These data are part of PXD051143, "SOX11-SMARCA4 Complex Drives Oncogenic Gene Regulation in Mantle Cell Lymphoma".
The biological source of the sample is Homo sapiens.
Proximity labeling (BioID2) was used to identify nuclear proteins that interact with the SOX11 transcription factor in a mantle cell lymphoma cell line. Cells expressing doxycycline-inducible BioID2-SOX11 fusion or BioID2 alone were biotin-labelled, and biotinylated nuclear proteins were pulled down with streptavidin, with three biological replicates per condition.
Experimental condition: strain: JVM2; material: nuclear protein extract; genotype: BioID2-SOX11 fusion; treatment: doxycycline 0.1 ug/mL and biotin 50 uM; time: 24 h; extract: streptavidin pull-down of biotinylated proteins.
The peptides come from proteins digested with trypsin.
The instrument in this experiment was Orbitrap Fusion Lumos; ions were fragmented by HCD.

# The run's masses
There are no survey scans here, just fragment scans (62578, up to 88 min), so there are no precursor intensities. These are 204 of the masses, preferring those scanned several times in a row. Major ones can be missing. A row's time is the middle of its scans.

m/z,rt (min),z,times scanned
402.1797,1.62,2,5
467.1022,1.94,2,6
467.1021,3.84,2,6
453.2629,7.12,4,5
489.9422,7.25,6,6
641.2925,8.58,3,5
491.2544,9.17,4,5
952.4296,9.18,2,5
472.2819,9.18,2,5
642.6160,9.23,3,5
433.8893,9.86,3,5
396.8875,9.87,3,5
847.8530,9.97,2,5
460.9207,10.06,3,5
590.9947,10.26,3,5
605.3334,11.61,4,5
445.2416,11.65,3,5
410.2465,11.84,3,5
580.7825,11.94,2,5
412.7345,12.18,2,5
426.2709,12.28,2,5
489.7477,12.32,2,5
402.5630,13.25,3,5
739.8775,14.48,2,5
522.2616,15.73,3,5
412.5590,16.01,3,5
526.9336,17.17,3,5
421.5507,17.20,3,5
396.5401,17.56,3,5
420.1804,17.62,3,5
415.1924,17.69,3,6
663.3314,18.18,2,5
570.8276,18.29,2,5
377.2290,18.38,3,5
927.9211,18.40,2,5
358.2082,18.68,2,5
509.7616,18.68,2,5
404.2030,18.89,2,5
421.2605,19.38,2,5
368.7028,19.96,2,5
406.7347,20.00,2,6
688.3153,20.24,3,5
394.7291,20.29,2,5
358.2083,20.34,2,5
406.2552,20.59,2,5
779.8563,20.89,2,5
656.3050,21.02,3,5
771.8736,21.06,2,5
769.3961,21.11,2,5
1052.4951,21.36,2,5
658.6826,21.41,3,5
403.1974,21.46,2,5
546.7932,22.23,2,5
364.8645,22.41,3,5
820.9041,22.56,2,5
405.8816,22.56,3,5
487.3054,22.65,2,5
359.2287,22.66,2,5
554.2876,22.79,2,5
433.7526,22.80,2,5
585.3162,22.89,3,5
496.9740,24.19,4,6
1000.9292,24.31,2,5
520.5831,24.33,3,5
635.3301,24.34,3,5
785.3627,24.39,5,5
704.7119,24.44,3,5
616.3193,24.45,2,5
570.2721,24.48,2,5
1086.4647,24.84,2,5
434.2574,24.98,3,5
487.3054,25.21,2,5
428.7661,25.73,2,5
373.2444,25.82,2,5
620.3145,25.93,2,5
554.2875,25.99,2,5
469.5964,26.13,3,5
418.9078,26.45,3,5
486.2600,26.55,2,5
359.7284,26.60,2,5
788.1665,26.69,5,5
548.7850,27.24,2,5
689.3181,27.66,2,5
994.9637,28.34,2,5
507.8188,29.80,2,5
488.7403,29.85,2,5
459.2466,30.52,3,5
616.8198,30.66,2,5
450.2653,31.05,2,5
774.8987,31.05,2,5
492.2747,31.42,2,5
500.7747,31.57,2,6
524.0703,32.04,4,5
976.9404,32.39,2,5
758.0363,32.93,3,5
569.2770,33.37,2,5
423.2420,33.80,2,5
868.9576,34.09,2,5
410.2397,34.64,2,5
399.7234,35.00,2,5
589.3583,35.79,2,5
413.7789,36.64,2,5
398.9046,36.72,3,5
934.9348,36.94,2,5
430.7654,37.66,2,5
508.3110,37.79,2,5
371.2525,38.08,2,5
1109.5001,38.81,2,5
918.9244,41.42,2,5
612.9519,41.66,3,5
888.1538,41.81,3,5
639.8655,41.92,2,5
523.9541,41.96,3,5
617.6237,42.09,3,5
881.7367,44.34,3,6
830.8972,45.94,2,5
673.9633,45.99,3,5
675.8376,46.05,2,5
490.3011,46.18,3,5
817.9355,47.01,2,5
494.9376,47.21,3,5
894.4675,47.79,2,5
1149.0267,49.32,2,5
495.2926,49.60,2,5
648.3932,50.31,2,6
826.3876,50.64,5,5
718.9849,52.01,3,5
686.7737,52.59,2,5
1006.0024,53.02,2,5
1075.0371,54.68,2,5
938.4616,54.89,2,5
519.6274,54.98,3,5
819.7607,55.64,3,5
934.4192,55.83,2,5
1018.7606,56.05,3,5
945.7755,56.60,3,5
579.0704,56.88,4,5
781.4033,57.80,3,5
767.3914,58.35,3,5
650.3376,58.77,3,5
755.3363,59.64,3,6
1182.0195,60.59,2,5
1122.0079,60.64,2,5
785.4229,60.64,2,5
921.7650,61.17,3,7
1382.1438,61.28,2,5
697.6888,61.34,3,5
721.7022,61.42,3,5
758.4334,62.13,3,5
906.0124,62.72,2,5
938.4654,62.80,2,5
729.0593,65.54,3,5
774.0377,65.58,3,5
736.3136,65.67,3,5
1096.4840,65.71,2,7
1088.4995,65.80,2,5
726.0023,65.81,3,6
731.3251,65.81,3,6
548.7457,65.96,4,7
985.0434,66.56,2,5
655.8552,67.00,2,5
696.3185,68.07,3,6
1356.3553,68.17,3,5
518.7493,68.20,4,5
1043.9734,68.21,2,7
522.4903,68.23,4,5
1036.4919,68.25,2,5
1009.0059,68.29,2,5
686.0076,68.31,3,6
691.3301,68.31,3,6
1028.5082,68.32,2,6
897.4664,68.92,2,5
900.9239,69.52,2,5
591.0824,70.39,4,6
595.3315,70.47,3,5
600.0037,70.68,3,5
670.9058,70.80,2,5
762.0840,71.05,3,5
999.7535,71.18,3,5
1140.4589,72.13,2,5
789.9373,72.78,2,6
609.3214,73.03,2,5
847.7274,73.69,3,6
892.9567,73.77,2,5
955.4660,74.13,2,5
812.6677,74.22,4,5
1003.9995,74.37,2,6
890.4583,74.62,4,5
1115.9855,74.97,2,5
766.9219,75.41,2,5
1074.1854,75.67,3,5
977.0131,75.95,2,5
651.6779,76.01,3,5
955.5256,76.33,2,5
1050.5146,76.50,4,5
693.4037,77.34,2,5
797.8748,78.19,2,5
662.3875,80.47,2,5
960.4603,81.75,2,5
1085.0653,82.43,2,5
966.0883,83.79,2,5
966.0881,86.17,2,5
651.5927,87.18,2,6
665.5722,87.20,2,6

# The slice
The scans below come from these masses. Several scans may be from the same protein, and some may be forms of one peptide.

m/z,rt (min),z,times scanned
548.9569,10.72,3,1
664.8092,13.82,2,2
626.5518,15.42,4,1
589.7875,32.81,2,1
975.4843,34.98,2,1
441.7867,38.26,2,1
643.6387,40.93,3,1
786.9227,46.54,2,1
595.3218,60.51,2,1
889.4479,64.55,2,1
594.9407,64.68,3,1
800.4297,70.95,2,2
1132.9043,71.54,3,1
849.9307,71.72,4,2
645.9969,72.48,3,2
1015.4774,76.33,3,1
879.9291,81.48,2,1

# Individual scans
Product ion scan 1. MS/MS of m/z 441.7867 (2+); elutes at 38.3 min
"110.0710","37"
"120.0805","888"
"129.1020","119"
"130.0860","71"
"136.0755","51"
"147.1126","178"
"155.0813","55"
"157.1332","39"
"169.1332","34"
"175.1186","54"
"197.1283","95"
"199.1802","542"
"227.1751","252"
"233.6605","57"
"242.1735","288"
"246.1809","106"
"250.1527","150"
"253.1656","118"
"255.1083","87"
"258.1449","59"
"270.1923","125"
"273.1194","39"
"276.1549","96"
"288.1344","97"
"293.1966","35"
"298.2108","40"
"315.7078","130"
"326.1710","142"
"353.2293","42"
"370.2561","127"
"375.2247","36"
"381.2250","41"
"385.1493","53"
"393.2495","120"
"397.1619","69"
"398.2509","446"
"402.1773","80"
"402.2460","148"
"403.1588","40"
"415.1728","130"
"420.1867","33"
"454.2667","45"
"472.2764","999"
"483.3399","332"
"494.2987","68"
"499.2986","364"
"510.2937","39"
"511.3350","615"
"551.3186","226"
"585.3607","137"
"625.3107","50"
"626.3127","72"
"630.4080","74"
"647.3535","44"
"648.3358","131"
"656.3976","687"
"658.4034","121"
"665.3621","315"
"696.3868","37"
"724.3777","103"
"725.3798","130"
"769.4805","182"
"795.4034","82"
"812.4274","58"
Peptide candidates:
1. LLAIPVEK, probability 99%
Protein: WD repeat and HMG-box DNA-binding protein 1 (WDHD1, O75717)
Fragment annotation:
129.1020  y1-H2O
130.0860  y1-NH3
147.1126  y1
199.1802  a2
227.1751  b2
258.1449  y2-H2O
276.1549  y2
298.2108  b3
326.1710  int(PVE)
375.2247  y3
454.2667  y4-H2O
472.2764  y4
585.3607  y5
656.3976  y6
769.4805  y7
Probably co-isolated: LRQIFNGTFVK/3 at m/z 441.59, with y2 246.1809, b2 270.1923, y3 393.2495, b3 398.2509, y4 494.2987, b4 511.3350, y5 551.3186, b5 658.4034, y6 665.3621, y7 812.4274

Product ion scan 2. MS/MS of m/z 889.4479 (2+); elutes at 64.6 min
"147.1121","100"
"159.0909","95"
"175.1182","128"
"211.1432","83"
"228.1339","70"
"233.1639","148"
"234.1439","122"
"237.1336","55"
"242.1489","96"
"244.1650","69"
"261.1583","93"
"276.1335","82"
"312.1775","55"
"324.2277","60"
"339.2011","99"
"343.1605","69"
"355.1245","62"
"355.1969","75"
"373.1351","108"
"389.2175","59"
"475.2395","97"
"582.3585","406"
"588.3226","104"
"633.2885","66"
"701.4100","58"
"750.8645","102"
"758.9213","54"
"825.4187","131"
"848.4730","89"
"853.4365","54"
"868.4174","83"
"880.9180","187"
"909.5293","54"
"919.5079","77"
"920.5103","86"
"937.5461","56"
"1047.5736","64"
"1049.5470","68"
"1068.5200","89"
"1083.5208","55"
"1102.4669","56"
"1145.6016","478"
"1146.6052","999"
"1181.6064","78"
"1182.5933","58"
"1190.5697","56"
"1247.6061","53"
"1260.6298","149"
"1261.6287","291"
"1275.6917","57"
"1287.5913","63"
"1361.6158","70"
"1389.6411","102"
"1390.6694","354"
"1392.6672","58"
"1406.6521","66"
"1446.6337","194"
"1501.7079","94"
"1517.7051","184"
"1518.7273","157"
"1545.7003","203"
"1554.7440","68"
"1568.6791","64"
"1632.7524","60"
Peptide candidates:
1. LFQEDPEAFLLYHR, probability 99%
Protein: Ribosomal RNA-processing protein 8 (RRP8, O43159)
Fragment annotation:
175.1182  y1
233.1639  a2
261.1583  b2
312.1775  y2
355.1245  int(QED-H2O)
373.1351  int(QED)
389.2175  b3
475.2395  y3
588.3226  y4
633.2885  b5
701.4100  y5
750.8645  y12-NH3^2
848.4730  y6
919.5079  y7
920.5103  y7 isotope
1145.6016  y9
1190.5697  b10
1260.6298  y10

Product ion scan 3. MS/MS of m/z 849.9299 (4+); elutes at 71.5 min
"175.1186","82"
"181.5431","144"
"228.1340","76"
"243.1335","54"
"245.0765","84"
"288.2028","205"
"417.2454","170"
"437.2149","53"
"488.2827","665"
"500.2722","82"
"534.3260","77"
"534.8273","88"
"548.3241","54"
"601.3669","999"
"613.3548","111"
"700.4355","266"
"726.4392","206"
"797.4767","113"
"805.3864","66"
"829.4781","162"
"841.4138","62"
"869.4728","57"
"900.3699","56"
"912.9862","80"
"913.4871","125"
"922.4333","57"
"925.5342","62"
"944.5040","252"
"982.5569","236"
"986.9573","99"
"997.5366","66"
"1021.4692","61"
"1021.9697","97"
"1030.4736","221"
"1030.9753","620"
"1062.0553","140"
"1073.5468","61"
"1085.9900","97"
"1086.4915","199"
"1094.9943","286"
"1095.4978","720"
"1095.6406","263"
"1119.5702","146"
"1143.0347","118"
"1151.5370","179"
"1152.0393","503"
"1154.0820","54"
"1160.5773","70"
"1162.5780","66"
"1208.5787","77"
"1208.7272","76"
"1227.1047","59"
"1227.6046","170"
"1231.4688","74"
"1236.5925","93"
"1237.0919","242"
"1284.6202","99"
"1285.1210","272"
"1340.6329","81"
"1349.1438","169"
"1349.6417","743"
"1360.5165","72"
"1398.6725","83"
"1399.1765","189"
Peptide candidates:
1. IKEELIAQGLLESEDRPAEDSEDEVLAELR, probability 99%
Protein: Transcriptional adapter 3 (TADA3, O75528)
Fragment annotation:
175.1186  y1
243.1335  int(EL)
245.0765  int(ED)
288.2028  y2
417.2454  y3
488.2827  y4
500.2722  b4
548.3241  b10^2
601.3669  y5
613.3548  b5
700.4355  y6
726.4392  b6
797.4767  b7
829.4781  y7
912.9862  b16^2
913.4871  b16^2 isotope
922.4333  y16^2
925.5342  b8
944.5040  y8
982.5569  b9
986.9573  y17^2
1021.4692  y18-H2O^2
1021.9697  y18-NH3^2
1030.4736  y18^2
1073.5468  y9
1085.9900  y19-H2O^2
1086.4915  y19-NH3^2
1094.9943  y19^2
1095.4978  y19^2 isotope
1095.6406  b10
1151.5370  y20^2
1160.5773  y10
1162.5780  b21^2
1208.7272  b11
1227.1047  b22^2
1236.5925  y22^2
1237.0919  y22^2 isotope
1284.6202  b23^2
1285.1210  b23^2 isotope
1340.6329  b24-NH3^2
1349.1438  b24^2
1398.6725  b25^2
1399.1765  b25^2 isotope

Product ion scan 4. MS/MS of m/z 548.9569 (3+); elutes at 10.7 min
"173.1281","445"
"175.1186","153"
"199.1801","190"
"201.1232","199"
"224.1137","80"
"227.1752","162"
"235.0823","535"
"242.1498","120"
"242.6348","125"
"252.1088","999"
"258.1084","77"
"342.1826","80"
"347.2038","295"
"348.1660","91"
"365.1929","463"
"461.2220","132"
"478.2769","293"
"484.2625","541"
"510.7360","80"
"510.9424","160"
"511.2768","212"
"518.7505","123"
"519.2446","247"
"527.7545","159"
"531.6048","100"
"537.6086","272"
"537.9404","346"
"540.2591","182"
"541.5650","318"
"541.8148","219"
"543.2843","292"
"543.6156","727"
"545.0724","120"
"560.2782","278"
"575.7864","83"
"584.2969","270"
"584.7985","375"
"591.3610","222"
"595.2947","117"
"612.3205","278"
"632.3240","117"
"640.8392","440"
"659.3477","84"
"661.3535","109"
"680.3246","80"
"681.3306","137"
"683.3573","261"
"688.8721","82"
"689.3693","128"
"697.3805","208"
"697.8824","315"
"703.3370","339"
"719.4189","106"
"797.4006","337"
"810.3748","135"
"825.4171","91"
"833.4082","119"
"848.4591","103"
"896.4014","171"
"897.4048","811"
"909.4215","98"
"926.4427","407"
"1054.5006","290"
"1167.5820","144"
Peptide candidates:
1. NHIILQENAQHATR, probability 99%
Protein: CWF19-like protein 1 (CWF19L1, Q69YN2)
Fragment annotation:
175.1186  y1
199.1801  int(II-CO)
224.1137  a2
227.1752  int(II)
235.0823  b2-NH3
242.1498  int(LQ)
242.6348  y4^2
252.1088  b2
258.1084  int(QE)
342.1826  y6^2
347.2038  y3
348.1660  b3-NH3
365.1929  b3
478.2769  b4
484.2625  y4
510.9424  y13^3
511.2768  y13^3 isotope
518.7505  y9-H2O^2
519.2446  y9-NH3^2
527.7545  y9^2
543.2843  precursor-NH3^3
575.7864  y10-NH3^2
584.2969  y10^2
584.7985  y10^2 isotope
591.3610  b5
595.2947  y5-NH3
612.3205  y5
632.3240  y11-NH3^2
640.8392  y11^2
683.3573  y6
688.8721  y12-NH3^2
689.3693  y12-NH3^2 isotope
697.3805  y12^2
697.8824  y12^2 isotope
719.4189  b6
797.4006  y7
848.4591  b7
909.4215  y8-NH3
926.4427  y8
1054.5006  y9
1167.5820  y10

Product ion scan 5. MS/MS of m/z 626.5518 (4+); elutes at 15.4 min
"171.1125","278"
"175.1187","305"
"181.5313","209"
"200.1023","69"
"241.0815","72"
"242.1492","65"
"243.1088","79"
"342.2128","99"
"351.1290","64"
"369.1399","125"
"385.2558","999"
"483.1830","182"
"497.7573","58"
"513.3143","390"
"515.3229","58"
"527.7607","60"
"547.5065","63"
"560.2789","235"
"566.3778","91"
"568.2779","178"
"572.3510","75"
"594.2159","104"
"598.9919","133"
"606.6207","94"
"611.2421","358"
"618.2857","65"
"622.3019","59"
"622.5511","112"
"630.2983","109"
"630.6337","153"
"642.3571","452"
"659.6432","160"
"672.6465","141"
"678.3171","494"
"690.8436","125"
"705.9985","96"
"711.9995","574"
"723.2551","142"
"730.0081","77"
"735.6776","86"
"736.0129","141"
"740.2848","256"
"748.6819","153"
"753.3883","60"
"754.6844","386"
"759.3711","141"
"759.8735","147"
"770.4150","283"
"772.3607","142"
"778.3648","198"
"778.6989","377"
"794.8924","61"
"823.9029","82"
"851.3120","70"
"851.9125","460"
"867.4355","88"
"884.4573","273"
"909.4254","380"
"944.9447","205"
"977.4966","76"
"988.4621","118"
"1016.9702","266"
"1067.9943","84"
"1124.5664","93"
Peptide candidates:
1. GLAGATGSAN(+0.98)GGAHNC(+57.02)RPEVGAAGPPR, probability 99%
Protein: Mediator of RNA polymerase II transcription subunit 26 (MED26, O95402)
Fragment annotation:
171.1125  b2
175.1187  y1
200.1023  int(AGA)
242.1492  b3
568.2779  y17^3
606.6207  y18^3
630.2983  y19^3
630.6337  y19^3 isotope
678.3171  y21^3
690.8436  y13^2
711.9995  y22^3
735.6776  y23^3
736.0129  y23^3 isotope
754.6844  y24^3
759.3711  y14^2
759.8735  y14^2 isotope
778.3648  y25^3
778.6989  y25^3 isotope
794.8924  y15^2
851.9125  y17^2
909.4254  y18^2
944.9447  y19^2
988.4621  y20^2
1016.9702  y21^2
1067.9943  b24^2

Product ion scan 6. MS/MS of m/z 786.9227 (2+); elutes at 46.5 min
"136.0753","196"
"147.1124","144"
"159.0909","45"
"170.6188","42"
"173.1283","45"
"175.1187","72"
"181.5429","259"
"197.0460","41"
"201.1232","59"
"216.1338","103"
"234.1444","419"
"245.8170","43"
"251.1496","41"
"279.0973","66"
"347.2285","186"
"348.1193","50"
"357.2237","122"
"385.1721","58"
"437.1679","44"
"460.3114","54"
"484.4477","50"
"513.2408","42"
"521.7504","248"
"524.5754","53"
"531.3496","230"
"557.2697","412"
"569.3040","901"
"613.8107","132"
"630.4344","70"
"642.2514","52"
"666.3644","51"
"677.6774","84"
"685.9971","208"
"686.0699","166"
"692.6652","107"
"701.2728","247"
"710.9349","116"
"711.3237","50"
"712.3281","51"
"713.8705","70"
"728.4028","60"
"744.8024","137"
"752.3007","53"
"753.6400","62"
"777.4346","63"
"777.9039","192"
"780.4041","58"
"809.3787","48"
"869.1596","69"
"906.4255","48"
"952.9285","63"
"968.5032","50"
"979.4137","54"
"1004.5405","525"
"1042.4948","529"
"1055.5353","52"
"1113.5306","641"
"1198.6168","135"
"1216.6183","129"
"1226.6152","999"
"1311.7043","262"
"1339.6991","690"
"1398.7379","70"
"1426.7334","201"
Peptide candidates:
1. SLRPDPNFDALISK, probability 99%
Protein: E3 ubiquitin-protein ligase RING2 (RNF2, Q99496) (or a close relative)
Fragment annotation:
147.1124  y1
173.1283  a2
201.1232  b2
216.1338  y2-H2O
234.1444  y2
347.2285  y3
357.2237  b3
460.3114  y4
513.2408  b9-NH3^2
521.7504  b9^2
531.3496  y5
557.2697  b10^2
569.3040  b5
613.8107  b11^2
713.8705  b13^2
780.4041  b7
1004.5405  y9
1042.4948  b9
1113.5306  b10
1198.6168  y11-H2O
1216.6183  y11
1226.6152  b11
1311.7043  a12
1339.6991  b12
1398.7379  a13
1426.7334  b13

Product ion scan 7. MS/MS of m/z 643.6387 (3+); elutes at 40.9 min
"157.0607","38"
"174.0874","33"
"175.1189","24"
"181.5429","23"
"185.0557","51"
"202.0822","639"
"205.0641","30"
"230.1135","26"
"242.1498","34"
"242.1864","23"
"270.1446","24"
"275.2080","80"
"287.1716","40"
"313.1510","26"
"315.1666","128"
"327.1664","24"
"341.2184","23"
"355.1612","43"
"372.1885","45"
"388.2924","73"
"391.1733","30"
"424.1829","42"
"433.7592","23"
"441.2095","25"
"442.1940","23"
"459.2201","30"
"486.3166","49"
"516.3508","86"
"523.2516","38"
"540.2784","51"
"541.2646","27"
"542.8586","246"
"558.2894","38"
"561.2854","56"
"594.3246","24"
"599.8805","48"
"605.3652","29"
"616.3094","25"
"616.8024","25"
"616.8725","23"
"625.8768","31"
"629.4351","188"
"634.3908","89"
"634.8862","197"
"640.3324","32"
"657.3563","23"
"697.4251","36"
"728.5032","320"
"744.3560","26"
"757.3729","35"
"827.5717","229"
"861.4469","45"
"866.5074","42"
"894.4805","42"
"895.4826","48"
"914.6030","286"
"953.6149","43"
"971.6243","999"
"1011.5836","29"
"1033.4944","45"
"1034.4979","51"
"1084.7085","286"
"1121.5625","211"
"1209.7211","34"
Peptide candidates:
1. ADTQTYQPYNK(+58.01)DWIK, probability 30%
Protein: Enhancer of rudimentary homolog (ERH, P84090), if the peptide is right
Fragment annotation:
242.1864  y2-H2O
561.2854  y8^2
616.3094  y9-H2O^2
616.8024  y9-NH3^2
757.3729  y11^2
861.4469  y6
1121.5625  y8

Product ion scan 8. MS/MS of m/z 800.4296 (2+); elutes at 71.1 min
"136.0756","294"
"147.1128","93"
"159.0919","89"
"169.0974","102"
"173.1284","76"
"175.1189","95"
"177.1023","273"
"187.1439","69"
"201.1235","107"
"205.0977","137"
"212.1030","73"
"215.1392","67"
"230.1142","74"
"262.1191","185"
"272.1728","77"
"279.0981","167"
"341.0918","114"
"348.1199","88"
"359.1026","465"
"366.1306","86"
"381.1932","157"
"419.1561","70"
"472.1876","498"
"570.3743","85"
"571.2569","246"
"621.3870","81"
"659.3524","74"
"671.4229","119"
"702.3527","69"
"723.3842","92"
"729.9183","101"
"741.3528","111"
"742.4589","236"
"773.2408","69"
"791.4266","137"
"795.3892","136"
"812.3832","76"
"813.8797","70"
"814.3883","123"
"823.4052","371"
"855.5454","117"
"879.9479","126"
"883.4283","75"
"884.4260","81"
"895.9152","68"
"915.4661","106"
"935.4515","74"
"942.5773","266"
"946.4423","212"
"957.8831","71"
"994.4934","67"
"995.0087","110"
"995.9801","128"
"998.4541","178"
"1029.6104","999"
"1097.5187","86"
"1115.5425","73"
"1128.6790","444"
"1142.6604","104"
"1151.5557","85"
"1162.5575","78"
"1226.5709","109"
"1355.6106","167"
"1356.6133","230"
Peptide candidates:
1. C(+39.99)GSALVSSLATGLKPR, probability 70%
Protein: CWF19-like protein 1 (CWF19L1, Q69YN2), if the peptide is right
Fragment annotation:
173.1284  int(SL-CO)
175.1189  y1
201.1235  int(SL)
212.1030  int(ATG-H2O)
230.1142  int(ATG)
272.1728  y2
341.0918  b4-H2O
359.1026  b4
472.1876  b5
570.3743  y5
571.2569  b6
621.3870  y12^2
671.4229  y6
742.4589  y7
791.4266  precursor-H2O^2
855.5454  y8
942.5773  y9
1029.6104  y10
1128.6790  y11

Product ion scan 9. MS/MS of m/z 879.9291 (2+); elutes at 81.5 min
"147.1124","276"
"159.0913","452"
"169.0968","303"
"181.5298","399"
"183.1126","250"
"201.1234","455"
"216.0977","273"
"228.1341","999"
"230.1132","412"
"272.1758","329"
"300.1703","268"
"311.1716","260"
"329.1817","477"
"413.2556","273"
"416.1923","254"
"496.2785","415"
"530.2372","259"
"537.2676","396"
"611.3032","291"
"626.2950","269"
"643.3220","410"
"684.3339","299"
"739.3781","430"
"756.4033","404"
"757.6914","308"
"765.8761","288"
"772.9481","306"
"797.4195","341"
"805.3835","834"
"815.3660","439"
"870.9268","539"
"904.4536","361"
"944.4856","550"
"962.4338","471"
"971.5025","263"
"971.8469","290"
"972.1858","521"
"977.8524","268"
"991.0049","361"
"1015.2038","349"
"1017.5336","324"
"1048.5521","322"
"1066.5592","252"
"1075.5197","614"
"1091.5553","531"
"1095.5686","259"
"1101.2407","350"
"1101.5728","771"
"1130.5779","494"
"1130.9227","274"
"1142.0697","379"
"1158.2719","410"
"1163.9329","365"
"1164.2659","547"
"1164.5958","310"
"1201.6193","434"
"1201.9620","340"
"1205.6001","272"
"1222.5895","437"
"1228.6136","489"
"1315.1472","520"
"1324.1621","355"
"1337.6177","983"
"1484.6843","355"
Peptide candidates:
1. DLTNSHFFLFDFQK, probability 99%
Protein: Ribosomal RNA-processing protein 8 (RRP8, O43159)
Fragment annotation:
147.1124  y1
201.1234  a2
311.1716  int(LTN-H2O)
329.1817  int(LTN)
537.2676  y4
684.3339  y5
765.8761  y12^2
797.4195  y6
815.3660  b7
870.9268  precursor-H2O^2
944.4856  y7
962.4338  b8
1075.5197  b9
1091.5553  y8
1222.5895  b10
1228.6136  y9
1337.6177  b11
1484.6843  b12

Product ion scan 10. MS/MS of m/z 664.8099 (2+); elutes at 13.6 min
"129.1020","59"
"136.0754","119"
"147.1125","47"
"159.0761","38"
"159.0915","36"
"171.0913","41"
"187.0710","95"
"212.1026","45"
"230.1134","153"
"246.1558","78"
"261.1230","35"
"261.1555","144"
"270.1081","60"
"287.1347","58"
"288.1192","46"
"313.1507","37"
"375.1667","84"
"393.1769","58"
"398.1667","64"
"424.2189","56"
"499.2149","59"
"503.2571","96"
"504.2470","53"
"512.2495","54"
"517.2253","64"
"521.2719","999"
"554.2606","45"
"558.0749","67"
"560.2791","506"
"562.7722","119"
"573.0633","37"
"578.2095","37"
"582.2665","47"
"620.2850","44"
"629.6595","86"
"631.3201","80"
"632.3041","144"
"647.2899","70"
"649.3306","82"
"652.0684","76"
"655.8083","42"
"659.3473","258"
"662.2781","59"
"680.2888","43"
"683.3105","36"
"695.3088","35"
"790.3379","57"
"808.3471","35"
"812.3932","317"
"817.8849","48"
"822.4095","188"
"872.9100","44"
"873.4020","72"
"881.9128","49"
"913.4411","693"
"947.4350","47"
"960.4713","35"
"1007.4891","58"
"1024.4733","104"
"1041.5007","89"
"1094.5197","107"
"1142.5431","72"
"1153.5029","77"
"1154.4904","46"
Peptide candidates:
1. ADTQTYQPYNK, probability 99%
Protein: Enhancer of rudimentary homolog (ERH, P84090)
Fragment annotation:
129.1020  y1-H2O
136.0754  imm. Y
147.1125  y1
159.0761  a2
187.0710  b2
212.1026  int(TQ-H2O)
230.1134  int(TQ)
261.1230  int(PY)
261.1555  y2
270.1081  b3-H2O
288.1192  b3
375.1667  int(PYN)
393.1769  int(QTY)
398.1667  b4-H2O
424.2189  y3
499.2149  b5-H2O
504.2470  y4-NH3
512.2495  y8-H2O^2
517.2253  b5
521.2719  y4
562.7722  y9-H2O^2
620.2850  y10-H2O^2
632.3041  y5-NH3
649.3306  y5
655.8083  precursor-H2O^2
662.2781  b6-H2O
680.2888  b6
790.3379  b7-H2O
808.3471  b7
812.3932  y6
913.4411  y7
1024.4733  y8-NH3
1041.5007  y8
1142.5431  y9

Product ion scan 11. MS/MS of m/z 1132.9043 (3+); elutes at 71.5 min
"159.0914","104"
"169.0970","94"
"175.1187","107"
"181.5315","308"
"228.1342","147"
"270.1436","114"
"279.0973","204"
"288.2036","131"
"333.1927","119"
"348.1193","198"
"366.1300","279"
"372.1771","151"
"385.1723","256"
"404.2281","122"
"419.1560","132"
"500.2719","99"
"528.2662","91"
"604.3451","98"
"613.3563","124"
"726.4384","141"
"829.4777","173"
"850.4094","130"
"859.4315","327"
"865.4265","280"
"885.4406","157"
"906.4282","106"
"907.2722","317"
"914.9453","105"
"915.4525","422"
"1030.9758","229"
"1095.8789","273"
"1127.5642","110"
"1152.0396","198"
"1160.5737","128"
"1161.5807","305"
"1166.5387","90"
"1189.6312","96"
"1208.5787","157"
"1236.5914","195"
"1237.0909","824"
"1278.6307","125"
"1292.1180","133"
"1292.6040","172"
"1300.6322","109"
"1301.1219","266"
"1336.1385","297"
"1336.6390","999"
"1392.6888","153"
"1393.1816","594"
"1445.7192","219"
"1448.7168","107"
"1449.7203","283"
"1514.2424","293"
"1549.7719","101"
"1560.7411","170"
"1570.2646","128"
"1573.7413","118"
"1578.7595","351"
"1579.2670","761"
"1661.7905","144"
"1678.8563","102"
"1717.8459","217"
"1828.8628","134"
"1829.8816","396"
The same neutral mass as scan 3, at another charge and at about the same time. The peaks in common include that scan's b4, b5, b6, y1, y2, y7, y10 and y22^2.
Peptide candidates:
1. IKEELIAQGLLESEDRPAEDSEDEVLAELR, probability 90%
Protein: Transcriptional adapter 3 (TADA3, O75528)
Fragment annotation:
175.1187  y1
288.2036  y2
500.2719  b4
613.3563  b5
726.4384  b6
829.4777  y7
1160.5737  y10
1236.5914  y22^2
1292.1180  y23-NH3^2
1300.6322  y23^2
1336.1385  y24^2
1392.6888  y25^2

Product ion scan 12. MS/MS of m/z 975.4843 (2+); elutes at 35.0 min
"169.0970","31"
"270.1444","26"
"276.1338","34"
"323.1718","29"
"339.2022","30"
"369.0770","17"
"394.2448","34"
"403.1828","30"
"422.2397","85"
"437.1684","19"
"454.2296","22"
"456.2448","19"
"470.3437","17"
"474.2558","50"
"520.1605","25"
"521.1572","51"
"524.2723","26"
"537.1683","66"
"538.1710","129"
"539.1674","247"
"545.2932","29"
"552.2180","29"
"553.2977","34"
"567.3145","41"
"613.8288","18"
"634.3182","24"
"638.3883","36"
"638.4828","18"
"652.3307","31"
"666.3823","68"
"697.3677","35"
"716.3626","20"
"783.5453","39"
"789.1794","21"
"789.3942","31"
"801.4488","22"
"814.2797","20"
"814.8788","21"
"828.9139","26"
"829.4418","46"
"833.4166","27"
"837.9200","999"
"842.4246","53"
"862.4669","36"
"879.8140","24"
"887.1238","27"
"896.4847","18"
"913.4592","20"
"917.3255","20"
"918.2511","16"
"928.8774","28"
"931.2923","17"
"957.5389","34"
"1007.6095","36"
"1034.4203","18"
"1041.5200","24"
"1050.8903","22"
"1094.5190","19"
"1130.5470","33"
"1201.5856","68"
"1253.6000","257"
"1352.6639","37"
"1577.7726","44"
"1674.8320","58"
Peptide candidates:
1. FQPPQVPDQAPAEAPTEK, probability 99%
Protein: Ribosomal RNA-processing protein 8 (RRP8, O43159)
Fragment annotation:
169.0970  int(AP)
270.1444  int(APT)
276.1338  b2
323.1718  int(QPP)
422.2397  int(PPQV)
456.2448  y4-H2O
474.2558  y4
545.2932  y5
634.3182  int(PPQVPD)
697.3677  b6
789.3942  y15^2
828.9139  y16-H2O^2
837.9200  y16^2
842.4246  y8
913.4592  y9
1041.5200  y10
1253.6000  y12
1352.6639  y13
1577.7726  y15

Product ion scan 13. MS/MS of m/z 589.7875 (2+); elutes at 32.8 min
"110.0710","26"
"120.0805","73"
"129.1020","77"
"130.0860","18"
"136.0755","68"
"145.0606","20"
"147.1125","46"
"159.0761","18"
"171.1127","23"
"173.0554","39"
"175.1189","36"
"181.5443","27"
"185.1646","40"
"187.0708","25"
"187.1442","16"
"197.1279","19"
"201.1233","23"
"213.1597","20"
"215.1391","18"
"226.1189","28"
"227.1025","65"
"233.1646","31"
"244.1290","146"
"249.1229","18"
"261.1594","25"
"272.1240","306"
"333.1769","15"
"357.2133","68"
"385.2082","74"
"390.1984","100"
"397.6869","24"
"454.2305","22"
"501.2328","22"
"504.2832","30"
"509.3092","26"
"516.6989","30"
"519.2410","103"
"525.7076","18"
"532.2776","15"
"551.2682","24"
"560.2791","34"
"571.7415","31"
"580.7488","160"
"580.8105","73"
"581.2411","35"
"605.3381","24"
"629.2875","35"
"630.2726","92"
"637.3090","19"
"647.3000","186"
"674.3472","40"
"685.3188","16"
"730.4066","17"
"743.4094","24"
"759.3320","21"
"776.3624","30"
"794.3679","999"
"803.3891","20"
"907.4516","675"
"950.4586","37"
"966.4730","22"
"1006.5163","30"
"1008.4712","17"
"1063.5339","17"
Peptide candidates:
1. N(+0.98)GVIFQEGGEK, probability 99%
Protein: THO complex subunit 2 (THOC2, Q8NI27)
Fragment annotation:
120.0805  imm. F
129.1020  y1-H2O
130.0860  y1-NH3
145.0606  a2
147.1125  y1
159.0761  int(EG-CO)
173.0554  b2
185.1646  int(VI-CO)
187.0708  int(EG)
213.1597  int(VI)
233.1646  int(IF-CO)
244.1290  a3
261.1594  int(IF)
272.1240  b3
333.1769  y3
357.2133  a4
385.2082  b4
390.1984  y4
397.6869  y7^2
454.2305  y8^2
501.2328  y5-H2O
504.2832  a5
519.2410  y5
532.2776  b5
629.2875  y6-H2O
630.2726  y6-NH3
647.3000  y6
776.3624  y7-H2O
794.3679  y7
907.4516  y8
1006.5163  y9
1063.5339  y10

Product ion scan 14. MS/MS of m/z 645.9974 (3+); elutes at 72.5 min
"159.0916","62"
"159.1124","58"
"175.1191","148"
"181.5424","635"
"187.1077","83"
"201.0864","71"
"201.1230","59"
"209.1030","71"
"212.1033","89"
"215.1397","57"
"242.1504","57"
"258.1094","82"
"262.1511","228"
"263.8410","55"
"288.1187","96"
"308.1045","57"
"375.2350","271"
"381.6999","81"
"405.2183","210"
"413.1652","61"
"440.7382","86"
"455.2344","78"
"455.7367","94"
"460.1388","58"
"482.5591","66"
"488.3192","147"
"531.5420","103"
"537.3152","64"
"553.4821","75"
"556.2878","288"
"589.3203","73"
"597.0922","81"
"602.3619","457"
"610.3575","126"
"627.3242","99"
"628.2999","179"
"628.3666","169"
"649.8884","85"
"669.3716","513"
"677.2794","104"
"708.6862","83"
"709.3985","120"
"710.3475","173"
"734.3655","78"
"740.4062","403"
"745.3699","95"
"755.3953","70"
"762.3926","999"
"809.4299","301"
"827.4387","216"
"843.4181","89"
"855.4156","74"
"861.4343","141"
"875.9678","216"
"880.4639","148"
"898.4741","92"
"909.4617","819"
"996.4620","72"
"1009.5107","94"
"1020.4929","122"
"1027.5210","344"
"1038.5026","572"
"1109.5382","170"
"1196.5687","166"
Peptide candidates:
1. AHSLFLASAEFC(+57.02)NILSR, probability 99%
Protein: Death domain-associated protein 6 (DAXX, Q9UER7)
Fragment annotation:
175.1191  y1
201.0864  int(AE)
201.1230  int(SL)
209.1030  b2
262.1511  y2
288.1187  int(SAE)
308.1045  int(FC(+57.02))
375.2350  y3
381.6999  y6^2
405.2183  b8-H2O^2
440.7382  b9-H2O^2
455.2344  y7^2
488.3192  y4
556.2878  b5
602.3619  y5
669.3716  b6
740.4062  b7
745.3699  y6-NH3
762.3926  y6
809.4299  b8-H2O
827.4387  b8
880.4639  b9-H2O
898.4741  b9
909.4617  y7
1009.5107  b10-H2O
1020.4929  y8-H2O
1027.5210  b10
1038.5026  y8
1109.5382  y9
1196.5687  y10

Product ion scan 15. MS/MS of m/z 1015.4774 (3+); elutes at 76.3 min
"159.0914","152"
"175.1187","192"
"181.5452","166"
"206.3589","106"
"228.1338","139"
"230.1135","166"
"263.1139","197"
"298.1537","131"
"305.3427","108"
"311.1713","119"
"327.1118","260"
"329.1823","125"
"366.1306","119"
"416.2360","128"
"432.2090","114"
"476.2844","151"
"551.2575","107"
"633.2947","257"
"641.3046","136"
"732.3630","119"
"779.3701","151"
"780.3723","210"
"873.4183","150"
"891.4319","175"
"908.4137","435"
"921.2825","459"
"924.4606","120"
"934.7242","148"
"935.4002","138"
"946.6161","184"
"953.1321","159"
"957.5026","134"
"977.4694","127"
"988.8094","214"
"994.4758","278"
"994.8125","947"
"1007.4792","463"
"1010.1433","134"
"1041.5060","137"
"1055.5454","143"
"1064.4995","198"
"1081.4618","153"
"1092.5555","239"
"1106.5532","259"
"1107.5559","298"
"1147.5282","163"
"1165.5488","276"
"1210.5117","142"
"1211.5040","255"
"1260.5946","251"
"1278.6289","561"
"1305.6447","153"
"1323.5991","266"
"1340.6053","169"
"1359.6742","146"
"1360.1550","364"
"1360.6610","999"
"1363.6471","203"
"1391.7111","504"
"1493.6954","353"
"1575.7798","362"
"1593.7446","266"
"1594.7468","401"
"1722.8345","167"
Peptide candidates:
1. (+42.01)-M(+15.99)HPQSLAEEEIKTEQEVVEGMDISTR, probability 90%
Protein: Isoform 5 of MYND-type zinc finger-containing chromatin reader ZMYND8 (ZMYND8, Q9ULU4-5) (or a close relative)
Fragment annotation:
175.1187  y1
263.1139  b2-CH4SO
311.1713  int(QSL-H2O)
327.1118  b2
329.1823  int(QSL)
476.2844  y4
779.3701  y7
908.4137  y8
935.4002  b8-NH3
1007.4792  y9
1081.4618  b9
1106.5532  y10
1107.5559  y10 isotope
1210.5117  b10
1323.5991  b11
1359.6742  y24^2
1363.6471  y12
1593.7446  y14
1594.7468  y14 isotope

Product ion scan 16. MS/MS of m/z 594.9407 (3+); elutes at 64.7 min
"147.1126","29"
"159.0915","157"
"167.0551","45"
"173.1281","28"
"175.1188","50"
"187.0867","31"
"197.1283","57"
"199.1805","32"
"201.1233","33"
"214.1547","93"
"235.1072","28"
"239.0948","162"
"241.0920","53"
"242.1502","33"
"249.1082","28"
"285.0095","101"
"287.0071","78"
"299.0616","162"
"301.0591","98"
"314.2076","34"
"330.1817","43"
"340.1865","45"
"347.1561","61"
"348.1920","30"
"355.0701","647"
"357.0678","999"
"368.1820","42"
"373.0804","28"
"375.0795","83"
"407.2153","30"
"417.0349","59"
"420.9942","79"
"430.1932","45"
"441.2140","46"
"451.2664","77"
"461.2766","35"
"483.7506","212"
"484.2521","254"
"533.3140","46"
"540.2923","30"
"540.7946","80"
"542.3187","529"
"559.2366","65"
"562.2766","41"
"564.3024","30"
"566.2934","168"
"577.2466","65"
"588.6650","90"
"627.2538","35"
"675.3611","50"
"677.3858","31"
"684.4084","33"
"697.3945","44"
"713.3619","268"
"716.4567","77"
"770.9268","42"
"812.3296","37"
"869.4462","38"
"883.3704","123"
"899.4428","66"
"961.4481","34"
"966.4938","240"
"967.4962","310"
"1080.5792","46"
Peptide candidates: no confident match
A peptide near this m/z would explain some peaks: ANPHNYDAWFDYLR/3 at m/z 594.61, with y1 175.1188, y3 451.2664, y4 566.2934, y5 713.3619, b7 812.3296, b8 883.3704, y6 899.4428

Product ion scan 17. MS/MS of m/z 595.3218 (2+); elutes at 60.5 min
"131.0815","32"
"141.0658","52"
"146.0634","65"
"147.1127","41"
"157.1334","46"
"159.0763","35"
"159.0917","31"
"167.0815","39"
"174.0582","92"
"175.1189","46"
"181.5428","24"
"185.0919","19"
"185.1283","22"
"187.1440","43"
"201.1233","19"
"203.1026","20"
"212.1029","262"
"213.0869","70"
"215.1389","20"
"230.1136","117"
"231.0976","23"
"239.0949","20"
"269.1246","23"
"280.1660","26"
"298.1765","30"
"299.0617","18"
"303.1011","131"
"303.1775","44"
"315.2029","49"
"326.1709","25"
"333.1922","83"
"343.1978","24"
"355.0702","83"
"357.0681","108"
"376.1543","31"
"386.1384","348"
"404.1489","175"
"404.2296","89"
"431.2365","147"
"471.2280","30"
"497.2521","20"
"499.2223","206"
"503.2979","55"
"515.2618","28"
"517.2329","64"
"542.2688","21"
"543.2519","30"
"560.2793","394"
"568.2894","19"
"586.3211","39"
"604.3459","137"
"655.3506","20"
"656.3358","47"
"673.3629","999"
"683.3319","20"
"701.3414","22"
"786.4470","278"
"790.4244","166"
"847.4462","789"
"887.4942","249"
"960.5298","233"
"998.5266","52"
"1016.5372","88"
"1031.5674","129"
Peptide candidates:
1. DPIIFSVGWR, probability 98%
Protein: Ribosome biogenesis protein BMS1 homolog (BMS1, Q14692)
Fragment annotation:
159.0917  imm. W
175.1189  y1
185.0919  a2
213.0869  b2
298.1765  a3
326.1709  b3
586.3211  b5
655.3506  b6-H2O
847.4462  y7-NH3
960.5298  y8-NH3

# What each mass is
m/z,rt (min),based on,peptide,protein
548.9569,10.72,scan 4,NHIILQENAQHATR,CWF19L1
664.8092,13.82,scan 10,ADTQTYQPYNK,ERH
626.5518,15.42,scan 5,GLAGATGSAN(+0.98)GGAHNC(+57.02)RPEVGAAGPPR,MED26
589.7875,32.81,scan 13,N(+0.98)GVIFQEGGEK,THOC2
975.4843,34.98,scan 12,FQPPQVPDQAPAEAPTEK,RRP8
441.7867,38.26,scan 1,LLAIPVEK,WDHD1
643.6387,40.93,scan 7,ADTQTYQPYNK(+58.01)DWIK (only a guess),"ERH, if the peptide is right"
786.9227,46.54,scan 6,SLRPDPNFDALISK,RNF2 (or a close relative)
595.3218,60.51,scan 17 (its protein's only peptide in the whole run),DPIIFSVGWR,BMS1 (rests on one peptide)
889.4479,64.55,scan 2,LFQEDPEAFLLYHR,RRP8
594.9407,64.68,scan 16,unknown,-
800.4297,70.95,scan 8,C(+39.99)GSALVSSLATGLKPR (uncertain),"CWF19L1, if the peptide is right"
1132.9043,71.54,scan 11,IKEELIAQGLLESEDRPAEDSEDEVLAELR,TADA3
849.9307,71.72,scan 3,IKEELIAQGLLESEDRPAEDSEDEVLAELR,TADA3
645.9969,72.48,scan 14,AHSLFLASAEFC(+57.02)NILSR,DAXX
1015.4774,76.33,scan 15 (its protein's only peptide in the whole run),(+42.01)-M(+15.99)HPQSLAEEEIKTEQEVVEGMDISTR,ZMYND8 (or a close relative) (rests on one peptide)
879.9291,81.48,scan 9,DLTNSHFFLFDFQK,RRP8

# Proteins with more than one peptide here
- Scans 2, 9 and 12: 3 peptides of Ribosomal RNA-processing protein 8 (RRP8, O43159). These scans cover residues 202-219, 269-282 and 418-431 of its 456 residues.